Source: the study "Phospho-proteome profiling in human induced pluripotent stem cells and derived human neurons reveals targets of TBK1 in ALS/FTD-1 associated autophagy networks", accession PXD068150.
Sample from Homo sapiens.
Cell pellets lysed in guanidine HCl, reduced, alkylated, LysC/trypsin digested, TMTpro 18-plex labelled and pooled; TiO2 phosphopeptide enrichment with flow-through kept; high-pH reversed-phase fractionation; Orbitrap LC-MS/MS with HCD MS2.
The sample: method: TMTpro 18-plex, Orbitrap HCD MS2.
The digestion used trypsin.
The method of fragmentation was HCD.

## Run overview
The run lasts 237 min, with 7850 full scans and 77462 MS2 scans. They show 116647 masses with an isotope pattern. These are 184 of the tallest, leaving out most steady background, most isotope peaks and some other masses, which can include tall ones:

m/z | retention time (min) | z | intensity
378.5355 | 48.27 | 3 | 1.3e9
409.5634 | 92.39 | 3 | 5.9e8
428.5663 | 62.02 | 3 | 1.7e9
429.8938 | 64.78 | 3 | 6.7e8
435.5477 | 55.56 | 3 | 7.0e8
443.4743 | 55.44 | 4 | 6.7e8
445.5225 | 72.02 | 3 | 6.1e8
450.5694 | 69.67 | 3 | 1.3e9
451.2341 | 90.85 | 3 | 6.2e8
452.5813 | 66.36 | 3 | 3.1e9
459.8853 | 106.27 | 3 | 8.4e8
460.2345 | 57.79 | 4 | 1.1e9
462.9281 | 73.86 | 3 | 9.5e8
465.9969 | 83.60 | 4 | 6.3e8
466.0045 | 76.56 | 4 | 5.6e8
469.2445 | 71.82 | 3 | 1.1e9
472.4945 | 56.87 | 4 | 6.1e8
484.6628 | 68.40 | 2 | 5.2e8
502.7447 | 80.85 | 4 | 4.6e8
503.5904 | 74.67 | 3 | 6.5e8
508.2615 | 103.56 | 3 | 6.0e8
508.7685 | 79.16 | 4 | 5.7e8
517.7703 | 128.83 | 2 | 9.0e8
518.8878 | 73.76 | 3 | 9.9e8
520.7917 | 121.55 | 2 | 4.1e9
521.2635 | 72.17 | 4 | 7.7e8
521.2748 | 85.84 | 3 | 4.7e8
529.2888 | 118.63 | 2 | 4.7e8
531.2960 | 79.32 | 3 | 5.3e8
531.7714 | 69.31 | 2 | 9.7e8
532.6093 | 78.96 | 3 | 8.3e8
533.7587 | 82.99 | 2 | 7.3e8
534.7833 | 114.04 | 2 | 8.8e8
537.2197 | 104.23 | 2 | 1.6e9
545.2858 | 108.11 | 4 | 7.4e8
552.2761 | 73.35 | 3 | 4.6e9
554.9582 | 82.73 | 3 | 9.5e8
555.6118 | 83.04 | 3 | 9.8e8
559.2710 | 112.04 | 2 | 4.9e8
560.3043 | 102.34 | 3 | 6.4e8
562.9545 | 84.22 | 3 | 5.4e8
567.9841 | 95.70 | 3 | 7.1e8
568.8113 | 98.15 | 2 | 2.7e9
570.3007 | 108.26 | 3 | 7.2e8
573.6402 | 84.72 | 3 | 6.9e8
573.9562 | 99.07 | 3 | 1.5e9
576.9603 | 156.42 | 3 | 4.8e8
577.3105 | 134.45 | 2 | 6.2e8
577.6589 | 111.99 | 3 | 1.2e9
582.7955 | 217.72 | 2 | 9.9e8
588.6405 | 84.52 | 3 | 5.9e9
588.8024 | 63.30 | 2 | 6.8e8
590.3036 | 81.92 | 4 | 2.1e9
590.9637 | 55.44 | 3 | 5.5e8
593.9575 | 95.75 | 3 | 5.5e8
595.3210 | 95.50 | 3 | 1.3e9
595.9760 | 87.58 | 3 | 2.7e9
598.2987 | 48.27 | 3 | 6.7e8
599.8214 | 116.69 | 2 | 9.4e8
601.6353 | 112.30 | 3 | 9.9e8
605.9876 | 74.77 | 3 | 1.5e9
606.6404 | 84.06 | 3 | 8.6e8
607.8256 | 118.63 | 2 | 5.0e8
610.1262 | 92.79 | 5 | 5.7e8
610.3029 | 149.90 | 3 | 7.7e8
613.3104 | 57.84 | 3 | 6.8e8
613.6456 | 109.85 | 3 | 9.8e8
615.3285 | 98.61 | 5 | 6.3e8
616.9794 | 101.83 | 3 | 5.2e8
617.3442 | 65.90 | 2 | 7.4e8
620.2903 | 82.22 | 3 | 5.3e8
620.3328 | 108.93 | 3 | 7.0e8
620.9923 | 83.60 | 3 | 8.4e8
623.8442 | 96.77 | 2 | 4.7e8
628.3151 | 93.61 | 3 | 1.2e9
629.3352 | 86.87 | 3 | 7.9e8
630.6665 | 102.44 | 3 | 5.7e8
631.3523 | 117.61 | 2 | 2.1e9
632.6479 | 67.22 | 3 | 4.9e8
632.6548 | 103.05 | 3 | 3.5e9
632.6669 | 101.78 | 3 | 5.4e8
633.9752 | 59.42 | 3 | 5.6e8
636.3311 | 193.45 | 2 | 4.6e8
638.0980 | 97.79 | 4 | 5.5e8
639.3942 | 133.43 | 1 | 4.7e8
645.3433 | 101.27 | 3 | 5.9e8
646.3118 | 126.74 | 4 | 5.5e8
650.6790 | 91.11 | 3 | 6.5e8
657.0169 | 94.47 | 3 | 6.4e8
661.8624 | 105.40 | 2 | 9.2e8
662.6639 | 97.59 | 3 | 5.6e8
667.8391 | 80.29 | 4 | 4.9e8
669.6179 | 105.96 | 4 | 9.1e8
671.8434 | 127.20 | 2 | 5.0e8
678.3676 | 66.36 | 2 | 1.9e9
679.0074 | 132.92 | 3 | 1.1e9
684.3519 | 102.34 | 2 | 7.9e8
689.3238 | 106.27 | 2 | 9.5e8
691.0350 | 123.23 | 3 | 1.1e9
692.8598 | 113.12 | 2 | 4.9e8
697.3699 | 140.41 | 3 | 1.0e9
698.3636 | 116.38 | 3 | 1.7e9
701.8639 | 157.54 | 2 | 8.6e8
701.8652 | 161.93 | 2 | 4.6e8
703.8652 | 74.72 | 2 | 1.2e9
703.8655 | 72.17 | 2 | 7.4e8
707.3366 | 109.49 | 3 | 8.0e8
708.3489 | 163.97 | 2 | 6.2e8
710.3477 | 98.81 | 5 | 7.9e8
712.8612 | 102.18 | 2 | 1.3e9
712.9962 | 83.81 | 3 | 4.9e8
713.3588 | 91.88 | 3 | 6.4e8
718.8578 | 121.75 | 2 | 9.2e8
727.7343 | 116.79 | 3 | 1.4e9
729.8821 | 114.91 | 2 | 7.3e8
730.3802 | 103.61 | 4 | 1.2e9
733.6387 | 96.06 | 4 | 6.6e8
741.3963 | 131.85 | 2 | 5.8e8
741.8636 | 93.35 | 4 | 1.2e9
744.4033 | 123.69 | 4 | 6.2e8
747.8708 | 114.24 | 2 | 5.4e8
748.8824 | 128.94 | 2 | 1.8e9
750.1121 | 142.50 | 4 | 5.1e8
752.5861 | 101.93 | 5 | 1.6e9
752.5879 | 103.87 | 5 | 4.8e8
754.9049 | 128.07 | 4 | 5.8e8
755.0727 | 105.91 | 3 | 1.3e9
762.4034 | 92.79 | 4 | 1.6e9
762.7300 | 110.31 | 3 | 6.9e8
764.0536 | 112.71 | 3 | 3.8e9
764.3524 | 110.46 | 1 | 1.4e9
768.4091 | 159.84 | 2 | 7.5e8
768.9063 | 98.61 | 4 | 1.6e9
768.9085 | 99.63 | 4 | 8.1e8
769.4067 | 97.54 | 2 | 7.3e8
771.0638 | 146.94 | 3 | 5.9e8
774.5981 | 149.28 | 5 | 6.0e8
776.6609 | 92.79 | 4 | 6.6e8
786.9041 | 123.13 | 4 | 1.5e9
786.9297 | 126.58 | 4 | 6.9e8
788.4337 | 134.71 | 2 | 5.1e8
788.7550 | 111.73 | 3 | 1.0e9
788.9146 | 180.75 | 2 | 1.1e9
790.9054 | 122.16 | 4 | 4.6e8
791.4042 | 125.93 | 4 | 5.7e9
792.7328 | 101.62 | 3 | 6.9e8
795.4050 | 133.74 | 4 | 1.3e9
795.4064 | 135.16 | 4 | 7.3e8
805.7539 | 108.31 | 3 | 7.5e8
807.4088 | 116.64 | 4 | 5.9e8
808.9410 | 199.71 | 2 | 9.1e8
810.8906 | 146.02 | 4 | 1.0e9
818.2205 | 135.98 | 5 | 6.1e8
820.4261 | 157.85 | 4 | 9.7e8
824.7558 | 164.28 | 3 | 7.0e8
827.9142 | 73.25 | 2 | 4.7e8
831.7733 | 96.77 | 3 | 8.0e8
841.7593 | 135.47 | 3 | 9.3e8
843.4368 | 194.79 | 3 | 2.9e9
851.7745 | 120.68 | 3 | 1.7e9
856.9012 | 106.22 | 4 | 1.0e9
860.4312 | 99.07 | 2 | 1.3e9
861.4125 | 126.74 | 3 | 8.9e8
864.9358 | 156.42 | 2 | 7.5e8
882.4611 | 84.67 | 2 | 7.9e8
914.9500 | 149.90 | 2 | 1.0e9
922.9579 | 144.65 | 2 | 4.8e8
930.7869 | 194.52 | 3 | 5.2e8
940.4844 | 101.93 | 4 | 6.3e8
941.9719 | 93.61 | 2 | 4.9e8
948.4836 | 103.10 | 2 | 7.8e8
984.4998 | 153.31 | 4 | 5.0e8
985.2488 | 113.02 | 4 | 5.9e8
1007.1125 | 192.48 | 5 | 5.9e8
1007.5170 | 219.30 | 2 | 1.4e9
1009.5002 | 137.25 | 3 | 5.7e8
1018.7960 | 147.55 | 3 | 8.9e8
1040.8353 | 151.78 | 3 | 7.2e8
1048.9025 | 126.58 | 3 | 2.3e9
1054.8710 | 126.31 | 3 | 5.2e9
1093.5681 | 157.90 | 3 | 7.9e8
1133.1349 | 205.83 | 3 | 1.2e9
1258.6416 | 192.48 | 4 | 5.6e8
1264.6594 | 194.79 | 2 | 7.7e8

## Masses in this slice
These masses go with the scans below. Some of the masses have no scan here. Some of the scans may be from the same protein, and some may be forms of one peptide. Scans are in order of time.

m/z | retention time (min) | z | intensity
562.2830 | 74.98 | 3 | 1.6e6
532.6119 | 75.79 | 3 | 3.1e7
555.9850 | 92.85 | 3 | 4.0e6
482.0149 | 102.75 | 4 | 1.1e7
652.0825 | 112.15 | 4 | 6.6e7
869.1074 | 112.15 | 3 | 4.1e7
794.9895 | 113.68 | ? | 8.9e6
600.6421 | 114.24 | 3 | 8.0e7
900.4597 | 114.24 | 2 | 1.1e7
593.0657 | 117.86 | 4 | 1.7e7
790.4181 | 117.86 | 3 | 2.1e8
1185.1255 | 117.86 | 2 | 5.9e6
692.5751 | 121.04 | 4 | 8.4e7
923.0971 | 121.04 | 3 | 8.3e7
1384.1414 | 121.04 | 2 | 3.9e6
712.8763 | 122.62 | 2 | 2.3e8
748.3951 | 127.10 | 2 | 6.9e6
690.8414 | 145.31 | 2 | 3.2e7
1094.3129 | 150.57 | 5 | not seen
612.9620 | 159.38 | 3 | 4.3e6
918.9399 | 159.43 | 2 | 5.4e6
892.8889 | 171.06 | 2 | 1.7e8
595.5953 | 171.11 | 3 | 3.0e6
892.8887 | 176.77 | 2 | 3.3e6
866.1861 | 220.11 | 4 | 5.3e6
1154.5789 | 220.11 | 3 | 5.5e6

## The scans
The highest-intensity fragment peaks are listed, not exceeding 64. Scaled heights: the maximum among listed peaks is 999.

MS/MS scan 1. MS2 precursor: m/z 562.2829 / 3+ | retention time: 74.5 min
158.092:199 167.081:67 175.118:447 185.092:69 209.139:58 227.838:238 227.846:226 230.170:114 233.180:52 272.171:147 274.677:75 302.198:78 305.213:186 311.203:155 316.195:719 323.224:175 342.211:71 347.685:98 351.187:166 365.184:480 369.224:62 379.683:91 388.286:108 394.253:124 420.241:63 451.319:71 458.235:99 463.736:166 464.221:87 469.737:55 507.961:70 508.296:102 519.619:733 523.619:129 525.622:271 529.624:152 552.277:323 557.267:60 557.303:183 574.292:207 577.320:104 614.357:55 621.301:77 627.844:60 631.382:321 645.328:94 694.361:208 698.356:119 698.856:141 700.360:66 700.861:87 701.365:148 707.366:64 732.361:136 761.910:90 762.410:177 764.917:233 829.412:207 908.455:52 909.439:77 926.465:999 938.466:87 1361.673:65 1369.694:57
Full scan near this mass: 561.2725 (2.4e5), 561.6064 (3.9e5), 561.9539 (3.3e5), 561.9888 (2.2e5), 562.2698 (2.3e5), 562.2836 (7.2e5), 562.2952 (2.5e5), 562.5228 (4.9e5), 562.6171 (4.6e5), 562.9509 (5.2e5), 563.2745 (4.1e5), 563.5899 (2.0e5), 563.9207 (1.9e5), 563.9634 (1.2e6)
Likeliest peptide: unidentified

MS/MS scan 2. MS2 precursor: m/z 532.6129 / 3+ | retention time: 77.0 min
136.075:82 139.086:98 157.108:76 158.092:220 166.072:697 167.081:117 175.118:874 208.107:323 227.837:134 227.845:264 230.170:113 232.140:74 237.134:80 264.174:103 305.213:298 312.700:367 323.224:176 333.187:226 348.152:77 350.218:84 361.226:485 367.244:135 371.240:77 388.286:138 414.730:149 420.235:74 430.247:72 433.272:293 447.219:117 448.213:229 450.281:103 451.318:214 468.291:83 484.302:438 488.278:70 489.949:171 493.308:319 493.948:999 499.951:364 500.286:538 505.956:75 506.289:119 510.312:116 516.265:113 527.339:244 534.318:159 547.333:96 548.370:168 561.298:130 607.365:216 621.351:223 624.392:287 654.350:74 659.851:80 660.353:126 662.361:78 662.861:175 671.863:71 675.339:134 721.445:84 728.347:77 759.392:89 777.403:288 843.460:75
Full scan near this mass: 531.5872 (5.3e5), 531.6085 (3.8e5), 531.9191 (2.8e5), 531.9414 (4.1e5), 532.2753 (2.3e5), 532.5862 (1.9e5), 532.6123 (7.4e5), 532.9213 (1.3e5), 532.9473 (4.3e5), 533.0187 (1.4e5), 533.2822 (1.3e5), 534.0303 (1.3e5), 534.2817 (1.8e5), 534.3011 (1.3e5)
Likeliest peptide: unknown

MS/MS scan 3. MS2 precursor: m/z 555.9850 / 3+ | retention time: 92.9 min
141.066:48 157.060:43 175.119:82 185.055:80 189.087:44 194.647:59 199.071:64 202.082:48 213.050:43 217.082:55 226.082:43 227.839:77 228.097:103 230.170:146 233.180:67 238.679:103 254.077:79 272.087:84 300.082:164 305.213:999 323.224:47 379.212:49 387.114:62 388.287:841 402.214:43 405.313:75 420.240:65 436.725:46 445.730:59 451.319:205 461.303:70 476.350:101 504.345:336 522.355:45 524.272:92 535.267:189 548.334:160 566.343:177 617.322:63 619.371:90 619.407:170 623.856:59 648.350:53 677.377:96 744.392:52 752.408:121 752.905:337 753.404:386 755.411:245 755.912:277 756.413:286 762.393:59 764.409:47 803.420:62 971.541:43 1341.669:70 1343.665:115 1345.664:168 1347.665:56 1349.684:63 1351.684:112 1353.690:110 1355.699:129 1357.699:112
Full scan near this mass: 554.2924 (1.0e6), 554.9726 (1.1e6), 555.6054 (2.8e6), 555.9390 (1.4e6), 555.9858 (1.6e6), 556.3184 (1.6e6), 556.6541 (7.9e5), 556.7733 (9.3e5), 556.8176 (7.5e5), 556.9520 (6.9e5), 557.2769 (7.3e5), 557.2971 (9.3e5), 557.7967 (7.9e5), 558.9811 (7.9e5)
Likeliest peptide: [TMTpro]-DDLNERPAK[TMTpro] - 90%
Source protein: Transcriptional repressor NF-X1 (NFX1, Q12986)
Peaks accounted for: [(305.213, "intact tag"), (420.240, "b1"), (451.319, "y1"), (504.345, "y2-H2O"), (522.355, "y2"), (524.272, "b6 2+"), (535.267, "b2"), (566.343, "y7 2+"), (619.407, "y3"), (623.856, "y8 2+"), (648.350, "b3"), (762.393, "b4")]

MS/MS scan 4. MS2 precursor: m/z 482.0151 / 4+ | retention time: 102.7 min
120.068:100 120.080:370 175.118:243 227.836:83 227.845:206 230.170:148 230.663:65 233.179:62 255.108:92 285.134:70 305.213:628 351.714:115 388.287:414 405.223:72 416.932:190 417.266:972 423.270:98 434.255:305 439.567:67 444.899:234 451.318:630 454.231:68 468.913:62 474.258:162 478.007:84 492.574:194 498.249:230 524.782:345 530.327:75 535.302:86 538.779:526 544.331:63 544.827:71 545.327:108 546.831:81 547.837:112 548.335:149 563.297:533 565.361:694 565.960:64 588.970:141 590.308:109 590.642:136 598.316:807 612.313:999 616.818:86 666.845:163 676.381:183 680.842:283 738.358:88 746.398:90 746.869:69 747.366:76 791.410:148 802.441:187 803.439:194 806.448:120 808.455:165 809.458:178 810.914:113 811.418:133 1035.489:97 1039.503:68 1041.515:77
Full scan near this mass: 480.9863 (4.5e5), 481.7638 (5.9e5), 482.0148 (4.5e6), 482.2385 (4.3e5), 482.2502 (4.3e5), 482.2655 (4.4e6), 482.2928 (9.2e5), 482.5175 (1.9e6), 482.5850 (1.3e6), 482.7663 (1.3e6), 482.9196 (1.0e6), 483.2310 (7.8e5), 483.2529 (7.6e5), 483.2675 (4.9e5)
Likeliest peptide: [TMTpro]-EEIDREFHNK[TMTpro] - 99%
Source protein: Protein LSM14 homolog A (LSM14A, Q8ND56)
Peaks accounted for: [(120.080, "immonium F"), (305.213, "intact tag"), (351.714, "y3 2+"), (434.255, "b1"), (451.318, "y1"), (454.231, "b8 3+"), (474.258, "b5 2+"), (535.302, "a2"), (538.779, "b6 2+"), (548.335, "y2-NH3"), (563.297, "b2"), (565.361, "y2"), (612.313, "b7 2+"), (616.818, "y7-NH3 2+"), (676.381, "b3"), (680.842, "b8 2+"), (746.398, "y9 2+"), (791.410, "b4")]

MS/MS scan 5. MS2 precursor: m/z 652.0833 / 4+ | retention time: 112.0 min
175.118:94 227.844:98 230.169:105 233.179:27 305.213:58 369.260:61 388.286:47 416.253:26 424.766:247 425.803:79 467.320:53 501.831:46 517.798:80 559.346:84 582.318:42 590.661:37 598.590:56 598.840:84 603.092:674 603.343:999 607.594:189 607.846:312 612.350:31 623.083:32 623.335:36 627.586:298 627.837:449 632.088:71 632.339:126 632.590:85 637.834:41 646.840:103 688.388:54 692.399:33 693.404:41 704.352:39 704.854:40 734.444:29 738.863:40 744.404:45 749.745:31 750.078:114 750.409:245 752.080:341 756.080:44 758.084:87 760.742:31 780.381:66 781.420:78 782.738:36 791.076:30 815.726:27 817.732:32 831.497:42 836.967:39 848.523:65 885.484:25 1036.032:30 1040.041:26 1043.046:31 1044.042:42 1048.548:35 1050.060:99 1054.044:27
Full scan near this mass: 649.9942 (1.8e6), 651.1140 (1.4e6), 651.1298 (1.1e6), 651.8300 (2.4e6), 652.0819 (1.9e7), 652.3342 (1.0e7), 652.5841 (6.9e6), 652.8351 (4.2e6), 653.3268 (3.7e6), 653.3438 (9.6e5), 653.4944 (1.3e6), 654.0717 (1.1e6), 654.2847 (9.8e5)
Likeliest peptide: [TMTpro]-K[TMTpro]LT[Phospho]S[Phospho]DEEGEPSGK[TMTpro]R - 99%
Source protein: RNA polymerase-associated protein LEO1 (LEO1, Q8WVC0)
Peaks accounted for: [(175.118, "y1"), (305.213, "intact tag"), (369.260, "b1 2+"), (416.253, "y5-NH3 2+"), (424.766, "y5 2+"), (425.803, "b2 2+"), (467.320, "b3-H3PO4 2+"), (517.798, "y7 2+"), (582.318, "y8 2+"), (627.586, "parent-H3PO4 4+"), (627.837, "parent-H3PO4 4+ isotope"), (637.834, "y9-H2O 2+"), (646.840, "y9 2+"), (704.352, "y10 2+"), (704.854, "y10 2+ isotope"), (734.444, "y4-NH3"), (738.863, "y11-H3PO4 2+"), (831.497, "y5-NH3"), (848.523, "y5")]

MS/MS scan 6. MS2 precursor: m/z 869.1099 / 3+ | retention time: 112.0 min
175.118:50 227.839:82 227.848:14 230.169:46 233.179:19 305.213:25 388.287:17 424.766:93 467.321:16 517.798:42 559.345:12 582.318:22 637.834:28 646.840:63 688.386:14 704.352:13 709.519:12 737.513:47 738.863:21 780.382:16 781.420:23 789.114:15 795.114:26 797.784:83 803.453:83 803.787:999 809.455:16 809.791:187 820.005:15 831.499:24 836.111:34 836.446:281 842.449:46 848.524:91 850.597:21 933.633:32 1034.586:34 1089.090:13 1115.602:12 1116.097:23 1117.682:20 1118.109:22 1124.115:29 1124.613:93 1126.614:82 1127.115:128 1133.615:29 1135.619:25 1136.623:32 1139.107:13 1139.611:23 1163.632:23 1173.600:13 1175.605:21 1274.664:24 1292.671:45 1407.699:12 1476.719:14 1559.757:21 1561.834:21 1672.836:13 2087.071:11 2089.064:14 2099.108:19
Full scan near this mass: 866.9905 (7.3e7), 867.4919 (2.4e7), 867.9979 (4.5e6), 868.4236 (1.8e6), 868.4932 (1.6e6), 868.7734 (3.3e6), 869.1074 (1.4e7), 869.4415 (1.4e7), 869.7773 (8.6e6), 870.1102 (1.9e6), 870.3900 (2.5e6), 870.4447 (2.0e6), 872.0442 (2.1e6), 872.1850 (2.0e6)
Same neutral mass as scan 5, in a different charge state and at about the same time. The peaks in common include that scan's y1, y5, y5 2+, y7 2+, y8 2+, y9 2+ and y10 2+.
Likeliest peptide: [TMTpro]-K[TMTpro]LT[Phospho]S[Phospho]DEEGEPSGK[TMTpro]R - 99%
Source protein: RNA polymerase-associated protein LEO1 (LEO1, Q8WVC0)
Peaks accounted for: [(175.118, "y1"), (305.213, "intact tag"), (424.766, "y5 2+"), (467.321, "b3-H3PO4 2+"), (517.798, "y7 2+"), (582.318, "y8 2+"), (637.834, "y9-H2O 2+"), (646.840, "y9 2+"), (704.352, "y10 2+"), (709.519, "a1"), (737.513, "b1"), (738.863, "y11-H3PO4 2+"), (831.499, "y5-NH3"), (836.446, "parent-H3PO4 3+"), (848.524, "y5"), (850.597, "b2"), (933.633, "b3-H3PO4"), (1034.586, "y7"), (1163.632, "y8"), (1274.664, "y9-H2O"), (1292.671, "y9"), (1407.699, "y10"), (1476.719, "y11-H3PO4")]

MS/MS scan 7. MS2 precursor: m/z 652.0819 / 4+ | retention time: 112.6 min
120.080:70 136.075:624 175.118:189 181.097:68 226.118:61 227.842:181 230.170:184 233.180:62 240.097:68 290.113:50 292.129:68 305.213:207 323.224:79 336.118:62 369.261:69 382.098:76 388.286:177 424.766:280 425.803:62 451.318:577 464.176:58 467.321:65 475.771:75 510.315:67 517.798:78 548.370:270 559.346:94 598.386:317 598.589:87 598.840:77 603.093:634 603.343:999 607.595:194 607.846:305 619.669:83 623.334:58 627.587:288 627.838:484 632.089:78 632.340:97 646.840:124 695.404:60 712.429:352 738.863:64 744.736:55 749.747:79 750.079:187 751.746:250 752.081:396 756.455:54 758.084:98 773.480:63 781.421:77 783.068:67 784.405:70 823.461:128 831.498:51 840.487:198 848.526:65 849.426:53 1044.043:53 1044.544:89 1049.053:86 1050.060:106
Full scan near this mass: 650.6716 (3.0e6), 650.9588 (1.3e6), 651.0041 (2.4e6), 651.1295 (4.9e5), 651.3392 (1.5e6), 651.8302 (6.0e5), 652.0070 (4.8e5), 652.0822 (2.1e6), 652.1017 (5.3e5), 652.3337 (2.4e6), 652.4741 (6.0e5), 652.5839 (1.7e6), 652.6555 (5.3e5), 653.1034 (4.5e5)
The same precursor as scan 5. Shared peaks include that scan's b1 2+, b2 2+, y1, y5, y5 2+, y7 2+ and y9 2+.
Likeliest peptide: [TMTpro]-K[TMTpro]LT[Phospho]S[Phospho]DEEGEPSGK[TMTpro]R - 90%
Source protein: RNA polymerase-associated protein LEO1 (LEO1, Q8WVC0)
Peaks accounted for: [(175.118, "y1"), (305.213, "intact tag"), (369.261, "b1 2+"), (424.766, "y5 2+"), (425.803, "b2 2+"), (467.321, "b3-H3PO4 2+"), (517.798, "y7 2+"), (627.587, "parent-H3PO4 4+"), (627.838, "parent-H3PO4 4+ isotope"), (646.840, "y9 2+"), (738.863, "y11-H3PO4 2+"), (831.498, "y5-NH3"), (848.526, "y5")]

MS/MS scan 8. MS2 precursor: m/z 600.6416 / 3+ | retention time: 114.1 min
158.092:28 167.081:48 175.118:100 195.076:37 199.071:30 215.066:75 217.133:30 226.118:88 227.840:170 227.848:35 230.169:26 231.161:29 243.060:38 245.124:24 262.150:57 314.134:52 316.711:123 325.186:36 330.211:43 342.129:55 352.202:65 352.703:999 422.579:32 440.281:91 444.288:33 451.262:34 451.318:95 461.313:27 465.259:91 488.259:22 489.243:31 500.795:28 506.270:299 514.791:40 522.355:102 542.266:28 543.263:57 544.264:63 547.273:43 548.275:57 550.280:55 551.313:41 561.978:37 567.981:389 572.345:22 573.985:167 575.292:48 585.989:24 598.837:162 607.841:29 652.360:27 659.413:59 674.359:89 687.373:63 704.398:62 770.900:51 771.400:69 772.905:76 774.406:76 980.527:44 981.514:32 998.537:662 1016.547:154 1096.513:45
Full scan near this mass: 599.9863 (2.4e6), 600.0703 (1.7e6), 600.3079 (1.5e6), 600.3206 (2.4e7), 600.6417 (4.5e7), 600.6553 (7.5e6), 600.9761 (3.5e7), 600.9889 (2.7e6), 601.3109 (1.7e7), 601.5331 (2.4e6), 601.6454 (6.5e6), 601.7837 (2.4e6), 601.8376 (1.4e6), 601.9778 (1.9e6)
Likeliest peptide: [TMTpro]-RQDPQVVS[Phospho]PFSR - 99%
Source protein: Transcriptional repressor NF-X1 (NFX1, Q12986)
Peaks accounted for: [(158.092, "y1-NH3"), (175.118, "y1"), (226.118, "int(PQ)"), (231.161, "b1 2+"), (245.124, "y2-NH3"), (262.150, "y2"), (325.186, "int(PQV)"), (352.703, "b3 2+"), (461.313, "b1"), (465.259, "b5 2+"), (488.259, "y4-H2O"), (489.243, "y4-NH3"), (506.270, "y4"), (514.791, "b6 2+"), (567.981, "parent-H3PO4 3+"), (572.345, "b2-NH3"), (575.292, "y5-H3PO4"), (598.837, "b8-H3PO4 2+"), (674.359, "y6-H3PO4"), (687.373, "b3-NH3"), (704.398, "b3"), (998.537, "y9-H3PO4"), (1096.513, "y9")]

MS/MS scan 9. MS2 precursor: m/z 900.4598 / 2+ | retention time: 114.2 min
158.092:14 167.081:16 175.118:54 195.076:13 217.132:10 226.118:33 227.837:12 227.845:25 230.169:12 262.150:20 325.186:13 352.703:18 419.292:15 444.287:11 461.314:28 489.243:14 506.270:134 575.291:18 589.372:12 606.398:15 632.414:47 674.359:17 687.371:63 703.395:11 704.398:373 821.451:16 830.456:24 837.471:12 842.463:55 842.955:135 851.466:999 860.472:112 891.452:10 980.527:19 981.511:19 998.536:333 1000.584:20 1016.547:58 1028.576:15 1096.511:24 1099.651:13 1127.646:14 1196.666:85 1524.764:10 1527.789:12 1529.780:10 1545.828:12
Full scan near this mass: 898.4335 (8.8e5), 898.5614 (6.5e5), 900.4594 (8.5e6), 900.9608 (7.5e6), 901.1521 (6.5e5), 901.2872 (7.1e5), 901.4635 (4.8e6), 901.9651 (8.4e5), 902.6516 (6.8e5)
Same neutral mass as scan 8, at another charge and at about the same time. Recurring here: scan 8's b1, b3, y1, y2, y4 and y9.
Likeliest peptide: [TMTpro]-RQDPQVVS[Phospho]PFSR - 99%
Source protein: Transcriptional repressor NF-X1 (NFX1, Q12986)
Peaks accounted for: [(158.092, "y1-NH3"), (175.118, "y1"), (226.118, "int(PQ)"), (262.150, "y2"), (325.186, "int(PQV)"), (461.314, "b1"), (489.243, "y4-NH3"), (506.270, "y4"), (575.291, "y5-H3PO4"), (589.372, "b2"), (674.359, "y6-H3PO4"), (687.371, "b3-NH3"), (704.398, "b3"), (851.466, "parent-H3PO4 2+"), (891.452, "parent-H2O 2+"), (998.536, "y9-H3PO4"), (1000.584, "a6"), (1028.576, "b6"), (1096.511, "y9"), (1099.651, "a7"), (1127.646, "b7"), (1196.666, "b8-H3PO4")]

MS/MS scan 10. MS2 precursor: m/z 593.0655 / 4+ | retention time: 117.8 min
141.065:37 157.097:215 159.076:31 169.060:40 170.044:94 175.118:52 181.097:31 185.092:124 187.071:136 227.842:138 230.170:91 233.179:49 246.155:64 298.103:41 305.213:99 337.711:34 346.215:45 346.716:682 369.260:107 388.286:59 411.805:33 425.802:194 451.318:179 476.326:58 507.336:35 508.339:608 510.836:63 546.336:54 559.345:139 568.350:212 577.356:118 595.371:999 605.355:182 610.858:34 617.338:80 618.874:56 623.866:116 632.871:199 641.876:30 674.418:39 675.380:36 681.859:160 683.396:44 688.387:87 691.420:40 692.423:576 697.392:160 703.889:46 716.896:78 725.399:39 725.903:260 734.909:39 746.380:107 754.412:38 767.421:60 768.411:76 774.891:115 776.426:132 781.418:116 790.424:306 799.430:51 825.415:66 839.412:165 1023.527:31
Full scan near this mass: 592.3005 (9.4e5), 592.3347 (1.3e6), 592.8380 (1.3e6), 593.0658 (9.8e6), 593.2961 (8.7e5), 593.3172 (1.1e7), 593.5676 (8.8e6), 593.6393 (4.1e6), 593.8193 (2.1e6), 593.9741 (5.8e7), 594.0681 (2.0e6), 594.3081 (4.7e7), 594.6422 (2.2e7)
Likeliest peptide: [TMTpro]-K[TMTpro]LTS[Phospho]DEEGEPSGK[TMTpro] - 95%
Source protein: RNA polymerase-associated protein LEO1 (LEO1, Q8WVC0)
Peaks accounted for: [(157.097, "int(PS-CO)"), (159.076, "int(EG-CO)"), (169.060, "int(EG-H2O)"), (185.092, "int(PS)"), (187.071, "int(EG)"), (305.213, "intact tag"), (337.711, "y4-H2O 2+"), (346.716, "y4 2+"), (369.260, "b1 2+"), (425.802, "b2 2+"), (451.318, "y1"), (476.326, "b3 2+"), (508.339, "y2"), (510.836, "b4-H3PO4 2+"), (568.350, "b5-H3PO4 2+"), (577.356, "y3-H2O"), (595.371, "y3"), (617.338, "b5 2+"), (632.871, "b6-H3PO4 2+"), (674.418, "y4-H2O"), (681.859, "b6 2+"), (692.423, "y4"), (697.392, "b7-H3PO4 2+"), (725.903, "b8-H3PO4 2+"), (746.380, "b7 2+"), (774.891, "b8 2+"), (790.424, "b9-H3PO4 2+"), (839.412, "b9 2+")]

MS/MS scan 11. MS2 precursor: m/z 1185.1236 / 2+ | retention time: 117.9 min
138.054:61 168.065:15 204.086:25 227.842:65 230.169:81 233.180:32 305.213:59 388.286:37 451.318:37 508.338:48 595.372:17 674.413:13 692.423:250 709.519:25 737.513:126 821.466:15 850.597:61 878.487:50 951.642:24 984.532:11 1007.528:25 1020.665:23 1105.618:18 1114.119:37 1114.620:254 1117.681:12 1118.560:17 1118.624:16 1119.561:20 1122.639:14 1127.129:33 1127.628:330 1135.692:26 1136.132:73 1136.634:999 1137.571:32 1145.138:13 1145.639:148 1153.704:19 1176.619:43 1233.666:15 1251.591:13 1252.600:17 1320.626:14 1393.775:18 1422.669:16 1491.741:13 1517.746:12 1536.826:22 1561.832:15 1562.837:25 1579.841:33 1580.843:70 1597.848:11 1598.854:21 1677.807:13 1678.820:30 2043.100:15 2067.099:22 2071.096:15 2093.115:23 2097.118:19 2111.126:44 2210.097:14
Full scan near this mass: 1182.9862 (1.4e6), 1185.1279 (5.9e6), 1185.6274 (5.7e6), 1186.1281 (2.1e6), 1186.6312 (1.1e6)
Same neutral mass as scan 10, in a different charge state and at about the same time. Shared peaks include scan 10's y1, y2, y3 and y4.
Likeliest peptide: [TMTpro]-K[TMTpro]LTS[Phospho]DEEGEPSGK[TMTpro] - 98%
Source protein: RNA polymerase-associated protein LEO1 (LEO1, Q8WVC0)
Peaks accounted for: [(305.213, "intact tag"), (451.318, "y1"), (508.338, "y2"), (595.372, "y3"), (674.413, "y4-H2O"), (692.423, "y4"), (709.519, "a1"), (737.513, "b1"), (821.466, "y5"), (850.597, "b2"), (878.487, "y6"), (951.642, "b3"), (1007.528, "y7"), (1020.665, "b4-H3PO4"), (1118.560, "y8-H2O"), (1119.561, "y8-H2O isotope"), (1135.692, "b5-H3PO4"), (1136.132, "parent-H3PO4 2+"), (1233.666, "b5"), (1251.591, "y9"), (1252.600, "y9 isotope"), (1320.626, "y10-H3PO4"), (1393.775, "b7-H3PO4"), (1491.741, "b7"), (1579.841, "b9-H3PO4"), (1677.807, "b9")]

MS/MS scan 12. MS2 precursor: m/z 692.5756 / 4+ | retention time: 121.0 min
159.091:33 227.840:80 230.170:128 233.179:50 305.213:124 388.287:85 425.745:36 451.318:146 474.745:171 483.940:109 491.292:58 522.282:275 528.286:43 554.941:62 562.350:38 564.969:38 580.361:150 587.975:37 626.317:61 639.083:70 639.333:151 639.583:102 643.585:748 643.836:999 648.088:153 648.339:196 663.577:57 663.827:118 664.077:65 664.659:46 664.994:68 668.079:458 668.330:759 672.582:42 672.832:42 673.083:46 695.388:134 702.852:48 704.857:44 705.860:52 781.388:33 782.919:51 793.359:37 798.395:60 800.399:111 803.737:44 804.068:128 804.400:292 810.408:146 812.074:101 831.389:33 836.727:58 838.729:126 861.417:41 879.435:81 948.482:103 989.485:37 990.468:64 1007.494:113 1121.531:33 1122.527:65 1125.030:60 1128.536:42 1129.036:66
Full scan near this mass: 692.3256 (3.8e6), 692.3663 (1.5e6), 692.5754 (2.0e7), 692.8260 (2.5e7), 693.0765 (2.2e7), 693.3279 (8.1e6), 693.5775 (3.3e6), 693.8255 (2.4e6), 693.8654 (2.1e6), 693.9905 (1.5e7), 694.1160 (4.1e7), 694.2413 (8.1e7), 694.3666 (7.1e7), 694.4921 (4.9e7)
Likeliest peptide: [TMTpro]-WGREDK[TMTpro]S[Phospho]DQS[Phospho]DDEK[TMTpro] - 99%
Source protein: RNA polymerase-associated protein LEO1 (LEO1, Q8WVC0)
Peaks accounted for: [(159.091, "immonium W"), (305.213, "intact tag"), (451.318, "y1"), (474.745, "b5 2+"), (491.292, "b1"), (554.941, "b8 3+"), (562.350, "y2-H2O"), (580.361, "y2"), (668.079, "parent-H3PO4 4+"), (668.330, "parent-H3PO4 4+ isotope"), (695.388, "y3"), (782.919, "b8-H3PO4 2+"), (810.408, "y4"), (861.417, "y9-H3PO4 2+"), (879.435, "y5-H3PO4"), (948.482, "b5"), (1007.494, "y6-H3PO4"), (1122.527, "y7-H3PO4")]

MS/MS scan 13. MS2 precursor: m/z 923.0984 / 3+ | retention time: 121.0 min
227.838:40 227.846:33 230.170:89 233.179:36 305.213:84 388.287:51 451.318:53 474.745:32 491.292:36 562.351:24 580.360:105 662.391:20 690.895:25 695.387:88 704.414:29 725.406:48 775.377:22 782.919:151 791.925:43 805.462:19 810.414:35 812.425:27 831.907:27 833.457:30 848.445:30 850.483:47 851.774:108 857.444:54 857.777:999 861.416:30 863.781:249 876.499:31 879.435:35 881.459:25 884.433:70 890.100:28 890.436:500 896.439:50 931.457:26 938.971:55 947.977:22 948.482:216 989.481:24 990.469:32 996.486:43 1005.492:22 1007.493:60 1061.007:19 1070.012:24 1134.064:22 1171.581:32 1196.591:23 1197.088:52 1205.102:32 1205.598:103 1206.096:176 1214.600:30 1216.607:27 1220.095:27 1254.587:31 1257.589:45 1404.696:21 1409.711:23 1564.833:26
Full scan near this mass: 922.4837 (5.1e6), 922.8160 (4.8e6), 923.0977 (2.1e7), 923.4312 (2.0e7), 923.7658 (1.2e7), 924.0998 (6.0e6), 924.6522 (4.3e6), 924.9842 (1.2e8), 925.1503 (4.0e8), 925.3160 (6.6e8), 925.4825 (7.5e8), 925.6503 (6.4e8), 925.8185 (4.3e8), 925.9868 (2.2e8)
The same neutral mass as scan 12, at another charge and at about the same time. Shared peaks include scan 12's b1, b5, b5 2+, y1, y2, y3 and y4.
Likeliest peptide: [TMTpro]-WGREDK[TMTpro]S[Phospho]DQS[Phospho]DDEK[TMTpro] - 99%
Source protein: RNA polymerase-associated protein LEO1 (LEO1, Q8WVC0)
Peaks accounted for: [(305.213, "intact tag"), (451.318, "y1"), (474.745, "b5 2+"), (491.292, "b1"), (562.351, "y2-H2O"), (580.360, "y2"), (690.895, "b6 2+"), (695.387, "y3"), (704.414, "b3"), (725.406, "b7-H3PO4 2+"), (782.919, "b8-H3PO4 2+"), (805.462, "a4"), (810.414, "y4"), (831.907, "b8 2+"), (833.457, "b4"), (861.416, "y9-H3PO4 2+"), (879.435, "y5-H3PO4"), (890.436, "parent-H3PO4 3+"), (931.457, "b5-NH3"), (948.482, "b5"), (1007.493, "y6-H3PO4"), (1564.833, "b8-H3PO4")]

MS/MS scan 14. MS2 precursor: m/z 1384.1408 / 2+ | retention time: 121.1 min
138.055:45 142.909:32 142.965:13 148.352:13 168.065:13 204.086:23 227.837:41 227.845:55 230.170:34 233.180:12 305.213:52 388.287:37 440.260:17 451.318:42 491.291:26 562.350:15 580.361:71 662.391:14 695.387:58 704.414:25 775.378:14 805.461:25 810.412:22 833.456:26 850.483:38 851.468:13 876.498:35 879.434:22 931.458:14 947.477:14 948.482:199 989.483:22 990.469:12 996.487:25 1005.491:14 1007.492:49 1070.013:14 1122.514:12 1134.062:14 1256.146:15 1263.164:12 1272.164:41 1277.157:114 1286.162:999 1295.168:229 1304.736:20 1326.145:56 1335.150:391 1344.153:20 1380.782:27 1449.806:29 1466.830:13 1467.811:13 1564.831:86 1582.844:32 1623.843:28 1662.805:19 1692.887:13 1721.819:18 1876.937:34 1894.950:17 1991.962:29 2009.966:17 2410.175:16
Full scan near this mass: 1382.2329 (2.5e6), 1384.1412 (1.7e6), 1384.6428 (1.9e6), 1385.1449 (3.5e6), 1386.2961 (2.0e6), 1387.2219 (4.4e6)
The same neutral mass as scan 12, at another charge and at about the same time. Recurring here: scan 12's b1, b5, y1, y2, y3 and y4.
Likeliest peptide: [TMTpro]-WGREDK[TMTpro]S[Phospho]DQS[Phospho]DDEK[TMTpro] - 99%
Source protein: RNA polymerase-associated protein LEO1 (LEO1, Q8WVC0)
Peaks accounted for: [(305.213, "intact tag"), (451.318, "y1"), (491.291, "b1"), (562.350, "y2-H2O"), (580.361, "y2"), (695.387, "y3"), (704.414, "b3"), (805.461, "a4"), (810.412, "y4"), (833.456, "b4"), (879.434, "y5-H3PO4"), (931.458, "b5-NH3"), (948.482, "b5"), (1007.492, "y6-H3PO4"), (1122.514, "y7-H3PO4"), (1335.150, "parent-H3PO4 2+"), (1380.782, "b6"), (1449.806, "b7-H3PO4"), (1564.831, "b8-H3PO4"), (1662.805, "b8"), (1692.887, "b9-H3PO4"), (1721.819, "y9-H3PO4")]

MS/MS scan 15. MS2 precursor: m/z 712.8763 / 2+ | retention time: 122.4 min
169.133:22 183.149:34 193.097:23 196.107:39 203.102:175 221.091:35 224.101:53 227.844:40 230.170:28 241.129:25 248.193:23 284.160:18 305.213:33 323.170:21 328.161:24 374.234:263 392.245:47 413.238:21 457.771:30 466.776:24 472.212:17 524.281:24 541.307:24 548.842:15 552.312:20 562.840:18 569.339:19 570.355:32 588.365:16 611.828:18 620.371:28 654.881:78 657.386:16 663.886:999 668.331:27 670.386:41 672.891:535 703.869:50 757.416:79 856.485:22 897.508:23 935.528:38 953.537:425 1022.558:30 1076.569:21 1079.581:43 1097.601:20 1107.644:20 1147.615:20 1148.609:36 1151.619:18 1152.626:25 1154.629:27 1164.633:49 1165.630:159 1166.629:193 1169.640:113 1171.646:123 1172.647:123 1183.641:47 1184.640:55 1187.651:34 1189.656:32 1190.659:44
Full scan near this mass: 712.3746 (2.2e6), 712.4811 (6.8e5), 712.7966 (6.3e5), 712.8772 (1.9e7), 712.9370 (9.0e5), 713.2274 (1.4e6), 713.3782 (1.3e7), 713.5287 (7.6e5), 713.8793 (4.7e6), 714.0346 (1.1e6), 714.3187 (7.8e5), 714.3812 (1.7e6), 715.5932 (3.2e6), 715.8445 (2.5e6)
Likeliest peptide: [TMTpro]-S[Phospho]PVSTRPLPS - 99%
Source protein: Protein LSM14 homolog A (LSM14A, Q8ND56)
Peaks accounted for: [(203.102, "y2"), (284.160, "int(PVS)"), (305.213, "intact tag"), (413.238, "y4"), (457.771, "b6-H3PO4 2+"), (472.212, "b1"), (541.307, "int(PVSTR)"), (552.312, "y5-NH3"), (562.840, "b8-H3PO4 2+"), (569.339, "y5"), (570.355, "b3-H3PO4"), (611.828, "b8 2+"), (657.386, "b4-H3PO4"), (663.886, "parent-H3PO4 2+"), (668.331, "b3"), (670.386, "y6"), (703.869, "parent-H2O 2+"), (757.416, "y7"), (856.485, "y8"), (935.528, "y9-H2O"), (953.537, "y9")]

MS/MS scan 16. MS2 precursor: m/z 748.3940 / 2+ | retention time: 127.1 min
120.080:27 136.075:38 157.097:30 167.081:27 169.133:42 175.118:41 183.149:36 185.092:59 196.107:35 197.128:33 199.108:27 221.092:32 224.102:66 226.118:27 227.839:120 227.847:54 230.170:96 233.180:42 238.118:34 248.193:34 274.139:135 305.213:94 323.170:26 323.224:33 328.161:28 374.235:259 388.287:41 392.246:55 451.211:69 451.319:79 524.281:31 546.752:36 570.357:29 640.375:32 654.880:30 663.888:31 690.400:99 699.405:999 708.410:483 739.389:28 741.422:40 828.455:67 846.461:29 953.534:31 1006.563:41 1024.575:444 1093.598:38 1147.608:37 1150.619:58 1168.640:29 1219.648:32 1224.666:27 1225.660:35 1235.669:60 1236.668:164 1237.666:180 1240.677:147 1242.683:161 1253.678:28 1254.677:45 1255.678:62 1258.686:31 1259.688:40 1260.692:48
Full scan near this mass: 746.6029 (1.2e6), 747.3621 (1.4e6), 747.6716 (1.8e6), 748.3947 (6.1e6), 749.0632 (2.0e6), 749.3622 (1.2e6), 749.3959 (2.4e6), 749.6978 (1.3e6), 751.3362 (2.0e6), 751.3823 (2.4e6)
Relative to scan 15, this peptide measures about 71.04 Da heavier. Moved by the same mass: that scan's y2 to 274.139 (y3 here), y5 to 640.375 (y6 here), y6 to 741.422 (y7 here), y7 to 828.455 (y8 here), y9 to 1024.575 (y10 here).
Likeliest peptide: [TMTpro]-S[Phospho]PVSTRPLPSA - 99%
Source protein: Protein LSM14 homolog A (LSM14A, Q8ND56)
Peaks accounted for: [(274.139, "y3"), (305.213, "intact tag"), (570.357, "b3-H3PO4"), (640.375, "y6"), (654.880, "b10-H3PO4 2+"), (699.405, "parent-H3PO4 2+"), (739.389, "parent-H2O 2+"), (741.422, "y7"), (828.455, "y8"), (1006.563, "y10-H2O"), (1024.575, "y10")]

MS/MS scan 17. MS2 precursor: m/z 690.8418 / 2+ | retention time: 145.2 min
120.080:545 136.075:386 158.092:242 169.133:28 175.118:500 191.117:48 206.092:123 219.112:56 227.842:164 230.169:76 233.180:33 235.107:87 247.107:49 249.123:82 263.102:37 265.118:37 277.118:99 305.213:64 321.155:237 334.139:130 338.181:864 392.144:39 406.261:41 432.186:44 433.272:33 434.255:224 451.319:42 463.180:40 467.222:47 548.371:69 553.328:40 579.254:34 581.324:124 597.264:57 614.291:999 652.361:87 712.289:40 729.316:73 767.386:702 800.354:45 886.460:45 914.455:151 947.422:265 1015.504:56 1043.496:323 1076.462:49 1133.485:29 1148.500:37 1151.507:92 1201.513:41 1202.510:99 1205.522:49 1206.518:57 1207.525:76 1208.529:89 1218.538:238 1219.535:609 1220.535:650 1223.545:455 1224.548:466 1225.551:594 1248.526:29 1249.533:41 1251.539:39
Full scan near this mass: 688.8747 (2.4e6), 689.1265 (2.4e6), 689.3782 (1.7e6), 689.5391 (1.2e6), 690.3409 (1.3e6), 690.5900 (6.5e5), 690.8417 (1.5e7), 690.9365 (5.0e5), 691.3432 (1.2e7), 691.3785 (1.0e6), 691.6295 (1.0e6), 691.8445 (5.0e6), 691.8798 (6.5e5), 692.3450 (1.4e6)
Likeliest peptide: [TMTpro]-EFADFEYR - 99%
Source protein: Protein LSM14 homolog A (LSM14A, Q8ND56)
Peaks accounted for: [(120.080, "immonium F"), (136.075, "immonium Y"), (158.092, "y1-NH3"), (175.118, "y1"), (191.117, "int(FA-CO)"), (219.112, "int(FA)"), (235.107, "int(DF-CO)"), (249.123, "int(FE-CO)"), (263.102, "int(DF)"), (277.118, "int(FE)"), (305.213, "intact tag"), (321.155, "y2-NH3"), (334.139, "int(FAD)"), (338.181, "y2"), (392.144, "int(DFE)"), (406.261, "a1"), (434.255, "b1"), (463.180, "int(ADFE)"), (467.222, "y3"), (553.328, "a2"), (581.324, "b2"), (597.264, "y4-NH3"), (614.291, "y4"), (652.361, "b3"), (712.289, "y5-NH3"), (729.316, "y5"), (767.386, "b4"), (800.354, "y6"), (886.460, "a5"), (914.455, "b5"), (947.422, "y7"), (1015.504, "a6"), (1043.496, "b6")]

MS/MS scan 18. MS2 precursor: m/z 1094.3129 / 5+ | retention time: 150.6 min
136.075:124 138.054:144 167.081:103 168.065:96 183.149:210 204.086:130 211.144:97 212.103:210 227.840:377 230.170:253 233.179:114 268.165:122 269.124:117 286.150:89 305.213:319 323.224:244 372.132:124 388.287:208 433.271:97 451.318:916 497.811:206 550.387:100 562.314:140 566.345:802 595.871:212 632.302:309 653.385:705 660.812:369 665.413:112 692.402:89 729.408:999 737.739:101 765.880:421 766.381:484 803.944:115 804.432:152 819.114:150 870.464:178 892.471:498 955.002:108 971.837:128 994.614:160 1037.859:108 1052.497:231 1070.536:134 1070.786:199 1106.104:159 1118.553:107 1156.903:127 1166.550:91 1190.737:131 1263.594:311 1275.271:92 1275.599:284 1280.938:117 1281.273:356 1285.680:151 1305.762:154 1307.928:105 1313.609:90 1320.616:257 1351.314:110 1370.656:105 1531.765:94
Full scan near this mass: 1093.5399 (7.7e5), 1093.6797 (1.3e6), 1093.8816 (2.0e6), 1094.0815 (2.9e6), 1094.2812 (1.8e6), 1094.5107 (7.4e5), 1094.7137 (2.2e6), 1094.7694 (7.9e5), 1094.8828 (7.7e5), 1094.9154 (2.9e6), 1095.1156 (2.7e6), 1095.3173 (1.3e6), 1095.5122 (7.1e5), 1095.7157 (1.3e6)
Likeliest peptide: [TMTpro]-QEK[TMTpro]PVNGEDK[TMTpro]GDSGVDTQNS[Phospho]EGNADEEDPLGPNC[Carbamidomethyl]YYDK[TMTpro] - 35%; [TMTpro]-QEK[TMTpro]PVNGEDK[TMTpro]GDS[Phospho]GVDTQNSEGNADEEDPLGPNC[Carbamidomethyl]YYDK[TMTpro] - 35%; [TMTpro]-QEK[TMTpro]PVNGEDK[TMTpro]GDSGVDT[Phospho]QNSEGNADEEDPLGPNC[Carbamidomethyl]YYDK[TMTpro] - 20%
Source protein: Protein LSM14 homolog A (LSM14A, Q8ND56)
Peaks accounted for, assuming the first: [(136.075, "immonium Y"), (183.149, "int(PL-CO)"), (211.144, "int(PL)"), (212.103, "int(PN)"), (268.165, "int(PLG)"), (269.124, "int(GPN)"), (305.213, "intact tag"), (372.132, "int(PNC[Carbamidomethyl])"), (433.271, "b1"), (451.318, "y1"), (497.811, "b3 2+"), (562.314, "b2"), (566.345, "y2"), (595.871, "b5 2+"), (632.302, "y7 2+"), (660.812, "y8 2+"), (729.408, "y3"), (765.880, "y10 2+"), (766.381, "y10 2+ isotope"), (892.471, "y4"), (994.614, "b3"), (1052.497, "y5"), (1166.550, "y6"), (1190.737, "b5"), (1263.594, "y7"), (1320.616, "y8")]

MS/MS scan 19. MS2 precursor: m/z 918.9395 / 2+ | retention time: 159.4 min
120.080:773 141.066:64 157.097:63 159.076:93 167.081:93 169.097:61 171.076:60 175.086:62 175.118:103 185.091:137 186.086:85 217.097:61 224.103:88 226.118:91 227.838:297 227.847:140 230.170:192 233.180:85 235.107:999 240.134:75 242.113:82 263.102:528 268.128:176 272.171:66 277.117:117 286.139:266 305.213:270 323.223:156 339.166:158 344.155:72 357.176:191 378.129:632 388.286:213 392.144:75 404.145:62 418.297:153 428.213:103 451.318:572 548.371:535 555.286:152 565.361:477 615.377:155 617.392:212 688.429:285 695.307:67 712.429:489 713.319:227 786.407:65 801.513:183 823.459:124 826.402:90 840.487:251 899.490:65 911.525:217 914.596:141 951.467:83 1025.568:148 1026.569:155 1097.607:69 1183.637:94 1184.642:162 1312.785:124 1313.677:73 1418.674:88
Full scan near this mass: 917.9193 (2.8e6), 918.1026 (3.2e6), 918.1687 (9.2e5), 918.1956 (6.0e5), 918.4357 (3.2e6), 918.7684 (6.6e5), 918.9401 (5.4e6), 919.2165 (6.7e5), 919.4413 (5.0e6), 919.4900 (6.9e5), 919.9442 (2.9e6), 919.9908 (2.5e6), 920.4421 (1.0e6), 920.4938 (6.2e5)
Likeliest peptide: DFDFESANAQFNK[TMTpro] - 99%
Source protein: Protein LSM14 homolog A (LSM14A, Q8ND56)
Peaks accounted for: [(120.080, "immonium F"), (141.066, "int(SA-H2O)"), (159.076, "int(SA)"), (186.086, "int(AN)"), (235.107, "a2"), (263.102, "b2"), (277.117, "int(FE)"), (305.213, "intact tag"), (344.155, "int(SANA)"), (378.129, "b3"), (392.144, "int(DFE)"), (451.318, "y1"), (565.361, "y2"), (712.429, "y3"), (823.459, "y4-NH3"), (840.487, "y4"), (911.525, "y5"), (1025.568, "y6"), (1026.569, "y6 isotope"), (1183.637, "y8")]

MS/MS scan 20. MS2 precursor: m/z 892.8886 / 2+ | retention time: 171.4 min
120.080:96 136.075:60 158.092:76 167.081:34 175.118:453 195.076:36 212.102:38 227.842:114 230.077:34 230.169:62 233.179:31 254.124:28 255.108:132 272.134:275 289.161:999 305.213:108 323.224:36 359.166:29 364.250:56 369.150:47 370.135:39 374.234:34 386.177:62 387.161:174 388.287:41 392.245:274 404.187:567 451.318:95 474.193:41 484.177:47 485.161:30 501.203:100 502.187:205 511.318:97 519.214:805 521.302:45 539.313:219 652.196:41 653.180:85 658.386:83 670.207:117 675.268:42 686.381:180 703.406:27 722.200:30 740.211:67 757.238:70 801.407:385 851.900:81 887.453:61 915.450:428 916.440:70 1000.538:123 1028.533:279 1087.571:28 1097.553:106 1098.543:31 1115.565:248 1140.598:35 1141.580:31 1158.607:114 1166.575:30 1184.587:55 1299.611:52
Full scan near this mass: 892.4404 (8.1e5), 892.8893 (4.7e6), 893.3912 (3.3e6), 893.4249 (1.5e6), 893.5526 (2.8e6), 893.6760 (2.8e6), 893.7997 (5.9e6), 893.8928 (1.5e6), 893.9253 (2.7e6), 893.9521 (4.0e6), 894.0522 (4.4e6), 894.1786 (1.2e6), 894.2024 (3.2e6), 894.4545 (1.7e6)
Likeliest peptide: [TMTpro]-SFFDNISC[Trioxidation]DDNR - 90%
Source protein: Protein LSM14 homolog A (LSM14A, Q8ND56)
Peaks accounted for: [(120.080, "immonium F"), (158.092, "y1-NH3"), (175.118, "y1"), (230.077, "int(DN)"), (272.134, "y2-NH3"), (289.161, "y2"), (305.213, "intact tag"), (364.250, "a1"), (386.177, "y3-H2O"), (387.161, "y3-NH3"), (392.245, "b1"), (404.187, "y3"), (484.177, "y8-NH3 2+"), (501.203, "y4-H2O"), (502.187, "y4-NH3"), (511.318, "a2"), (519.214, "y4"), (521.302, "b2-H2O"), (539.313, "b2"), (652.196, "y5-H2O"), (653.180, "y5-NH3"), (658.386, "a3"), (670.207, "y5"), (686.381, "b3"), (740.211, "y6-NH3"), (757.238, "y6"), (801.407, "b4"), (887.453, "a5"), (915.450, "b5"), (1000.538, "a6"), (1028.533, "b6"), (1087.571, "a7"), (1097.553, "b7-H2O"), (1098.543, "b7-NH3"), (1115.565, "b7")]

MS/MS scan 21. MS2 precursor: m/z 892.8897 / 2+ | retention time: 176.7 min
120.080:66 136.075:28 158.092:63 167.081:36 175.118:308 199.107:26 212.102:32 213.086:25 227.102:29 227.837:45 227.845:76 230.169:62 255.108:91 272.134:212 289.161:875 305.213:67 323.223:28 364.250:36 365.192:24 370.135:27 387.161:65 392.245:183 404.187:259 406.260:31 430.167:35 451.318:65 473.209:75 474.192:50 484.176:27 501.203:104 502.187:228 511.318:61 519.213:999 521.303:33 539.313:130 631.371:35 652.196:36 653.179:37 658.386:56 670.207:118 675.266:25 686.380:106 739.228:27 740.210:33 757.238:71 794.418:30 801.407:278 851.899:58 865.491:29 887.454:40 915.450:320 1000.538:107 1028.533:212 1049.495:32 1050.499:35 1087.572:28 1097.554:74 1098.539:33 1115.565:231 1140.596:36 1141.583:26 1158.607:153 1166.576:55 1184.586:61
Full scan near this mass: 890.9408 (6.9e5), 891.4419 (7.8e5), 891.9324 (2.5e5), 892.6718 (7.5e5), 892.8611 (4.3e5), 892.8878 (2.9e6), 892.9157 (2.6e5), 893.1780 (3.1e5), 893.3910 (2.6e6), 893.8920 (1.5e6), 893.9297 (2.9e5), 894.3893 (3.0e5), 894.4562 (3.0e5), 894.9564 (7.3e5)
The same precursor as scan 20, but 5 min later. Shared peaks include that scan's b6, b7, y1, y2, y3, y4, y5 and y6.
Likeliest peptide: [TMTpro]-SFFDNISC[Trioxidation]DDNR - 90%
Source protein: Protein LSM14 homolog A (LSM14A, Q8ND56)
Peaks accounted for: [(120.080, "immonium F"), (158.092, "y1-NH3"), (175.118, "y1"), (272.134, "y2-NH3"), (289.161, "y2"), (305.213, "intact tag"), (364.250, "a1"), (387.161, "y3-NH3"), (392.245, "b1"), (404.187, "y3"), (484.176, "y8-NH3 2+"), (501.203, "y4-H2O"), (502.187, "y4-NH3"), (511.318, "a2"), (519.213, "y4"), (521.303, "b2-H2O"), (539.313, "b2"), (652.196, "y5-H2O"), (653.179, "y5-NH3"), (658.386, "a3"), (670.207, "y5"), (686.380, "b3"), (739.228, "y6-H2O"), (740.210, "y6-NH3"), (757.238, "y6"), (801.407, "b4"), (887.454, "a5"), (915.450, "b5"), (1000.538, "a6"), (1028.533, "b6"), (1087.572, "a7"), (1097.554, "b7-H2O"), (1098.539, "b7-NH3"), (1115.565, "b7")]

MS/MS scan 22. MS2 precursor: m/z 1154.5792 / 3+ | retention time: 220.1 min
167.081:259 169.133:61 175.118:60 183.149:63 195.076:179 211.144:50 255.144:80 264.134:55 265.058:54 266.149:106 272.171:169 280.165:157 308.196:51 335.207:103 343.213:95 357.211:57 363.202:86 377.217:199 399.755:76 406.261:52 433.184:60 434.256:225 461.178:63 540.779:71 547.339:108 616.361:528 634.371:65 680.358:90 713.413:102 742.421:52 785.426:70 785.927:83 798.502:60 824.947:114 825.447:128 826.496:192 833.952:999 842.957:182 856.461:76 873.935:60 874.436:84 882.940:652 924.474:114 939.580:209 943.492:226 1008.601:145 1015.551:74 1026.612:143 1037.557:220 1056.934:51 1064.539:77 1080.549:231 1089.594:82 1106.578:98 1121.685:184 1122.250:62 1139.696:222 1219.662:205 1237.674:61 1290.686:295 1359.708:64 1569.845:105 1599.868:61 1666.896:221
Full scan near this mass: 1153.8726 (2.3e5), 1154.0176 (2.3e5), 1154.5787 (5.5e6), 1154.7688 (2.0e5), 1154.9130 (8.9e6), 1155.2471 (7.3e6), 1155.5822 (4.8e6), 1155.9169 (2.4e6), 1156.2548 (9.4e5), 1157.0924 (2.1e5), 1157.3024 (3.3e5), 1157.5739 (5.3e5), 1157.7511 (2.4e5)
Likeliest peptide: [TMTpro]-ELS[Phospho]PLISLPS[Phospho]PVPPLS[Phospho]PIHSNQQTLPR - 99%
Source protein: AF4/FMR2 family member 1 (AFF1, P51825)
Peaks accounted for: [(175.118, "y1"), (183.149, "int(PL-CO)"), (211.144, "int(PL)"), (255.144, "y2-NH3"), (265.058, "int(S[Phospho]P)"), (272.171, "y2"), (308.196, "int(PPL)"), (363.202, "y6-NH3 2+"), (406.261, "a1"), (434.256, "b1"), (461.178, "int(PS[Phospho]PV)"), (540.779, "y9 2+"), (547.339, "b2"), (616.361, "b3-H3PO4"), (680.358, "y12-H3PO4 2+"), (713.413, "b4-H3PO4"), (742.421, "y6"), (785.426, "y14-H3PO4 2+"), (785.927, "y14-H3PO4 2+ isotope"), (826.496, "b5-H3PO4"), (833.952, "y15-H3PO4 2+"), (856.461, "y7"), (873.935, "y15-H2O 2+"), (874.436, "y15-H2O 2+ isotope"), (882.940, "y15 2+"), (924.474, "b5"), (939.580, "b6-H3PO4"), (943.492, "y8"), (1026.612, "b7-H3PO4"), (1037.557, "b6"), (1080.549, "y9"), (1106.578, "b7-H2O"), (1139.696, "b8-H3PO4"), (1219.662, "b8-H2O"), (1237.674, "b8"), (1290.686, "y11"), (1359.708, "y12-H3PO4"), (1569.845, "y14-H3PO4"), (1599.868, "b12-H3PO4"), (1666.896, "y15-H3PO4")]

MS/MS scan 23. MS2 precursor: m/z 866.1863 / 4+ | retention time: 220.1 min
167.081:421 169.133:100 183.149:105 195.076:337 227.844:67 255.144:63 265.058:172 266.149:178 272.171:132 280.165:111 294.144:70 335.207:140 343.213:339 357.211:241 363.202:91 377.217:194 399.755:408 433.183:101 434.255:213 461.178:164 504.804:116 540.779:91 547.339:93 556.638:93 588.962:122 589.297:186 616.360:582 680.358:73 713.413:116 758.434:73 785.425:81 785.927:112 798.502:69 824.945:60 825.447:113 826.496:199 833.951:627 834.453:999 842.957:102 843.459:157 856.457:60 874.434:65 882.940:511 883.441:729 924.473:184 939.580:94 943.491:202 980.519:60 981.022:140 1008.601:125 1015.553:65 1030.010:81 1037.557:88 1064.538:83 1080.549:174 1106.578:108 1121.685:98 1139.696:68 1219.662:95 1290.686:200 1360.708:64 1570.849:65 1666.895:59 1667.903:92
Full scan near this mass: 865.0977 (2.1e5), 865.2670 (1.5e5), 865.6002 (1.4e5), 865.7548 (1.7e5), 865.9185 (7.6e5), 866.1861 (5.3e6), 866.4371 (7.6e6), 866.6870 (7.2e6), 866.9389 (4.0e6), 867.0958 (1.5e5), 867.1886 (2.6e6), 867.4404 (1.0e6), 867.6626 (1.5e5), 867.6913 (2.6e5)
Same neutral mass as scan 22, in a different charge state and at about the same time. Recurring here: that scan's b6, y2, y7, y8, y9, y9 2+, y11 and y15 2+.
Likeliest peptide: [TMTpro]-ELS[Phospho]PLISLPS[Phospho]PVPPLS[Phospho]PIHSNQQTLPR - 85%; [TMTpro]-ELS[Phospho]PLIS[Phospho]LPSPVPPLS[Phospho]PIHSNQQTLPR - 10%
Source protein: AF4/FMR2 family member 1 (AFF1, P51825)
Peaks accounted for, assuming the first: [(255.144, "y2-NH3"), (265.058, "int(S[Phospho]P)"), (272.171, "y2"), (363.202, "y6-NH3 2+"), (434.255, "b1"), (461.178, "int(PS[Phospho]PV)"), (540.779, "y9 2+"), (547.339, "b2"), (588.962, "y15 3+"), (589.297, "y15 3+ isotope"), (616.360, "b3-H3PO4"), (680.358, "y12-H3PO4 2+"), (713.413, "b4-H3PO4"), (785.425, "y14-H3PO4 2+"), (785.927, "y14-H3PO4 2+ isotope"), (826.496, "b5-H3PO4"), (833.951, "y15-H3PO4 2+"), (834.453, "y15-H3PO4 2+ isotope"), (856.457, "y7"), (874.434, "y15-NH3 2+"), (882.940, "y15 2+"), (883.441, "y15 2+ isotope"), (924.473, "b5"), (939.580, "b6-H3PO4"), (943.491, "y8"), (1037.557, "b6"), (1080.549, "y9"), (1106.578, "b7-H2O"), (1139.696, "b8-H3PO4"), (1219.662, "b8-H2O"), (1290.686, "y11"), (1666.895, "y15-H3PO4"), (1667.903, "y15-H3PO4 isotope")]

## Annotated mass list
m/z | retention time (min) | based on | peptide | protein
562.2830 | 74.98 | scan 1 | no label | -
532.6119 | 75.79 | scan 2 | no label | -
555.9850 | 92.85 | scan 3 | [TMTpro]-DDLNERPAK[TMTpro] | NFX1
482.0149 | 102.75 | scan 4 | [TMTpro]-EEIDREFHNK[TMTpro] | LSM14A
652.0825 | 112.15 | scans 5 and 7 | [TMTpro]-K[TMTpro]LT[Phospho]S[Phospho]DEEGEPSGK[TMTpro]R | LEO1
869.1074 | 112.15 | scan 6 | [TMTpro]-K[TMTpro]LT[Phospho]S[Phospho]DEEGEPSGK[TMTpro]R | LEO1
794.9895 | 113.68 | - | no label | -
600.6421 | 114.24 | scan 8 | [TMTpro]-RQDPQVVS[Phospho]PFSR | NFX1
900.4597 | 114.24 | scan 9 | [TMTpro]-RQDPQVVS[Phospho]PFSR | NFX1
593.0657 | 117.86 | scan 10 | [TMTpro]-K[TMTpro]LTS[Phospho]DEEGEPSGK[TMTpro] | LEO1
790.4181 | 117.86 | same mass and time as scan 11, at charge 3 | [TMTpro]-K[TMTpro]LTS[Phospho]DEEGEPSGK[TMTpro] | LEO1
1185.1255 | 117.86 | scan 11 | [TMTpro]-K[TMTpro]LTS[Phospho]DEEGEPSGK[TMTpro] | LEO1
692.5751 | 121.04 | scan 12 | [TMTpro]-WGREDK[TMTpro]S[Phospho]DQS[Phospho]DDEK[TMTpro] | LEO1
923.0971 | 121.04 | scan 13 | [TMTpro]-WGREDK[TMTpro]S[Phospho]DQS[Phospho]DDEK[TMTpro] | LEO1
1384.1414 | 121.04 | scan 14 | [TMTpro]-WGREDK[TMTpro]S[Phospho]DQS[Phospho]DDEK[TMTpro] | LEO1
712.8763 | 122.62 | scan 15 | [TMTpro]-S[Phospho]PVSTRPLPS | LSM14A
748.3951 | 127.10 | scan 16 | [TMTpro]-S[Phospho]PVSTRPLPSA | LSM14A
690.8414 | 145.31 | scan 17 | [TMTpro]-EFADFEYR | LSM14A
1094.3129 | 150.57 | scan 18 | [TMTpro]-QEK[TMTpro]PVNGEDK[TMTpro]GDSGVDTQNS[Phospho]EGNADEEDPLGPNC[Carbamidomethyl]YYDK[TMTpro] (site uncertain) | LSM14A
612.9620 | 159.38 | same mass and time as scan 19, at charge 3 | DFDFESANAQFNK[TMTpro] | LSM14A
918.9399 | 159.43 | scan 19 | DFDFESANAQFNK[TMTpro] | LSM14A
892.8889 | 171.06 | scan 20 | [TMTpro]-SFFDNISC[Trioxidation]DDNR | LSM14A
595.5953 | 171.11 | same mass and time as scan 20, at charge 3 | [TMTpro]-SFFDNISC[Trioxidation]DDNR | LSM14A
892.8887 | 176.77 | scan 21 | [TMTpro]-SFFDNISC[Trioxidation]DDNR | LSM14A
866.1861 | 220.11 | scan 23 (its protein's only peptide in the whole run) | [TMTpro]-ELS[Phospho]PLISLPS[Phospho]PVPPLS[Phospho]PIHSNQQTLPR (site uncertain) | AFF1 (rests on one peptide)
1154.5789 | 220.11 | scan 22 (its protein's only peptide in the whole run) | [TMTpro]-ELS[Phospho]PLISLPS[Phospho]PVPPLS[Phospho]PIHSNQQTLPR | AFF1 (rests on one peptide)

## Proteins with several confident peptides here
- Scans 3, 8 and 9: 2 peptides of Transcriptional repressor NF-X1 (NFX1, Q12986). These scans cover residues 284-292 and 319-330 of its 1120 residues.
- Scans 4, 15, 16, 17, 18, 19, 20 and 21: 7 peptides of Protein LSM14 homolog A (LSM14A, Q8ND56). These scans cover residues 216-226, 295-317, 328-365, 368-379 and 449-456 of its 463 residues.
- Scans 5, 6, 7, 10, 11, 12, 13 and 14: 3 peptides of RNA polymerase-associated protein LEO1 (LEO1, Q8WVC0). These scans cover residues 145-158 and 627-640 of its 666 residues.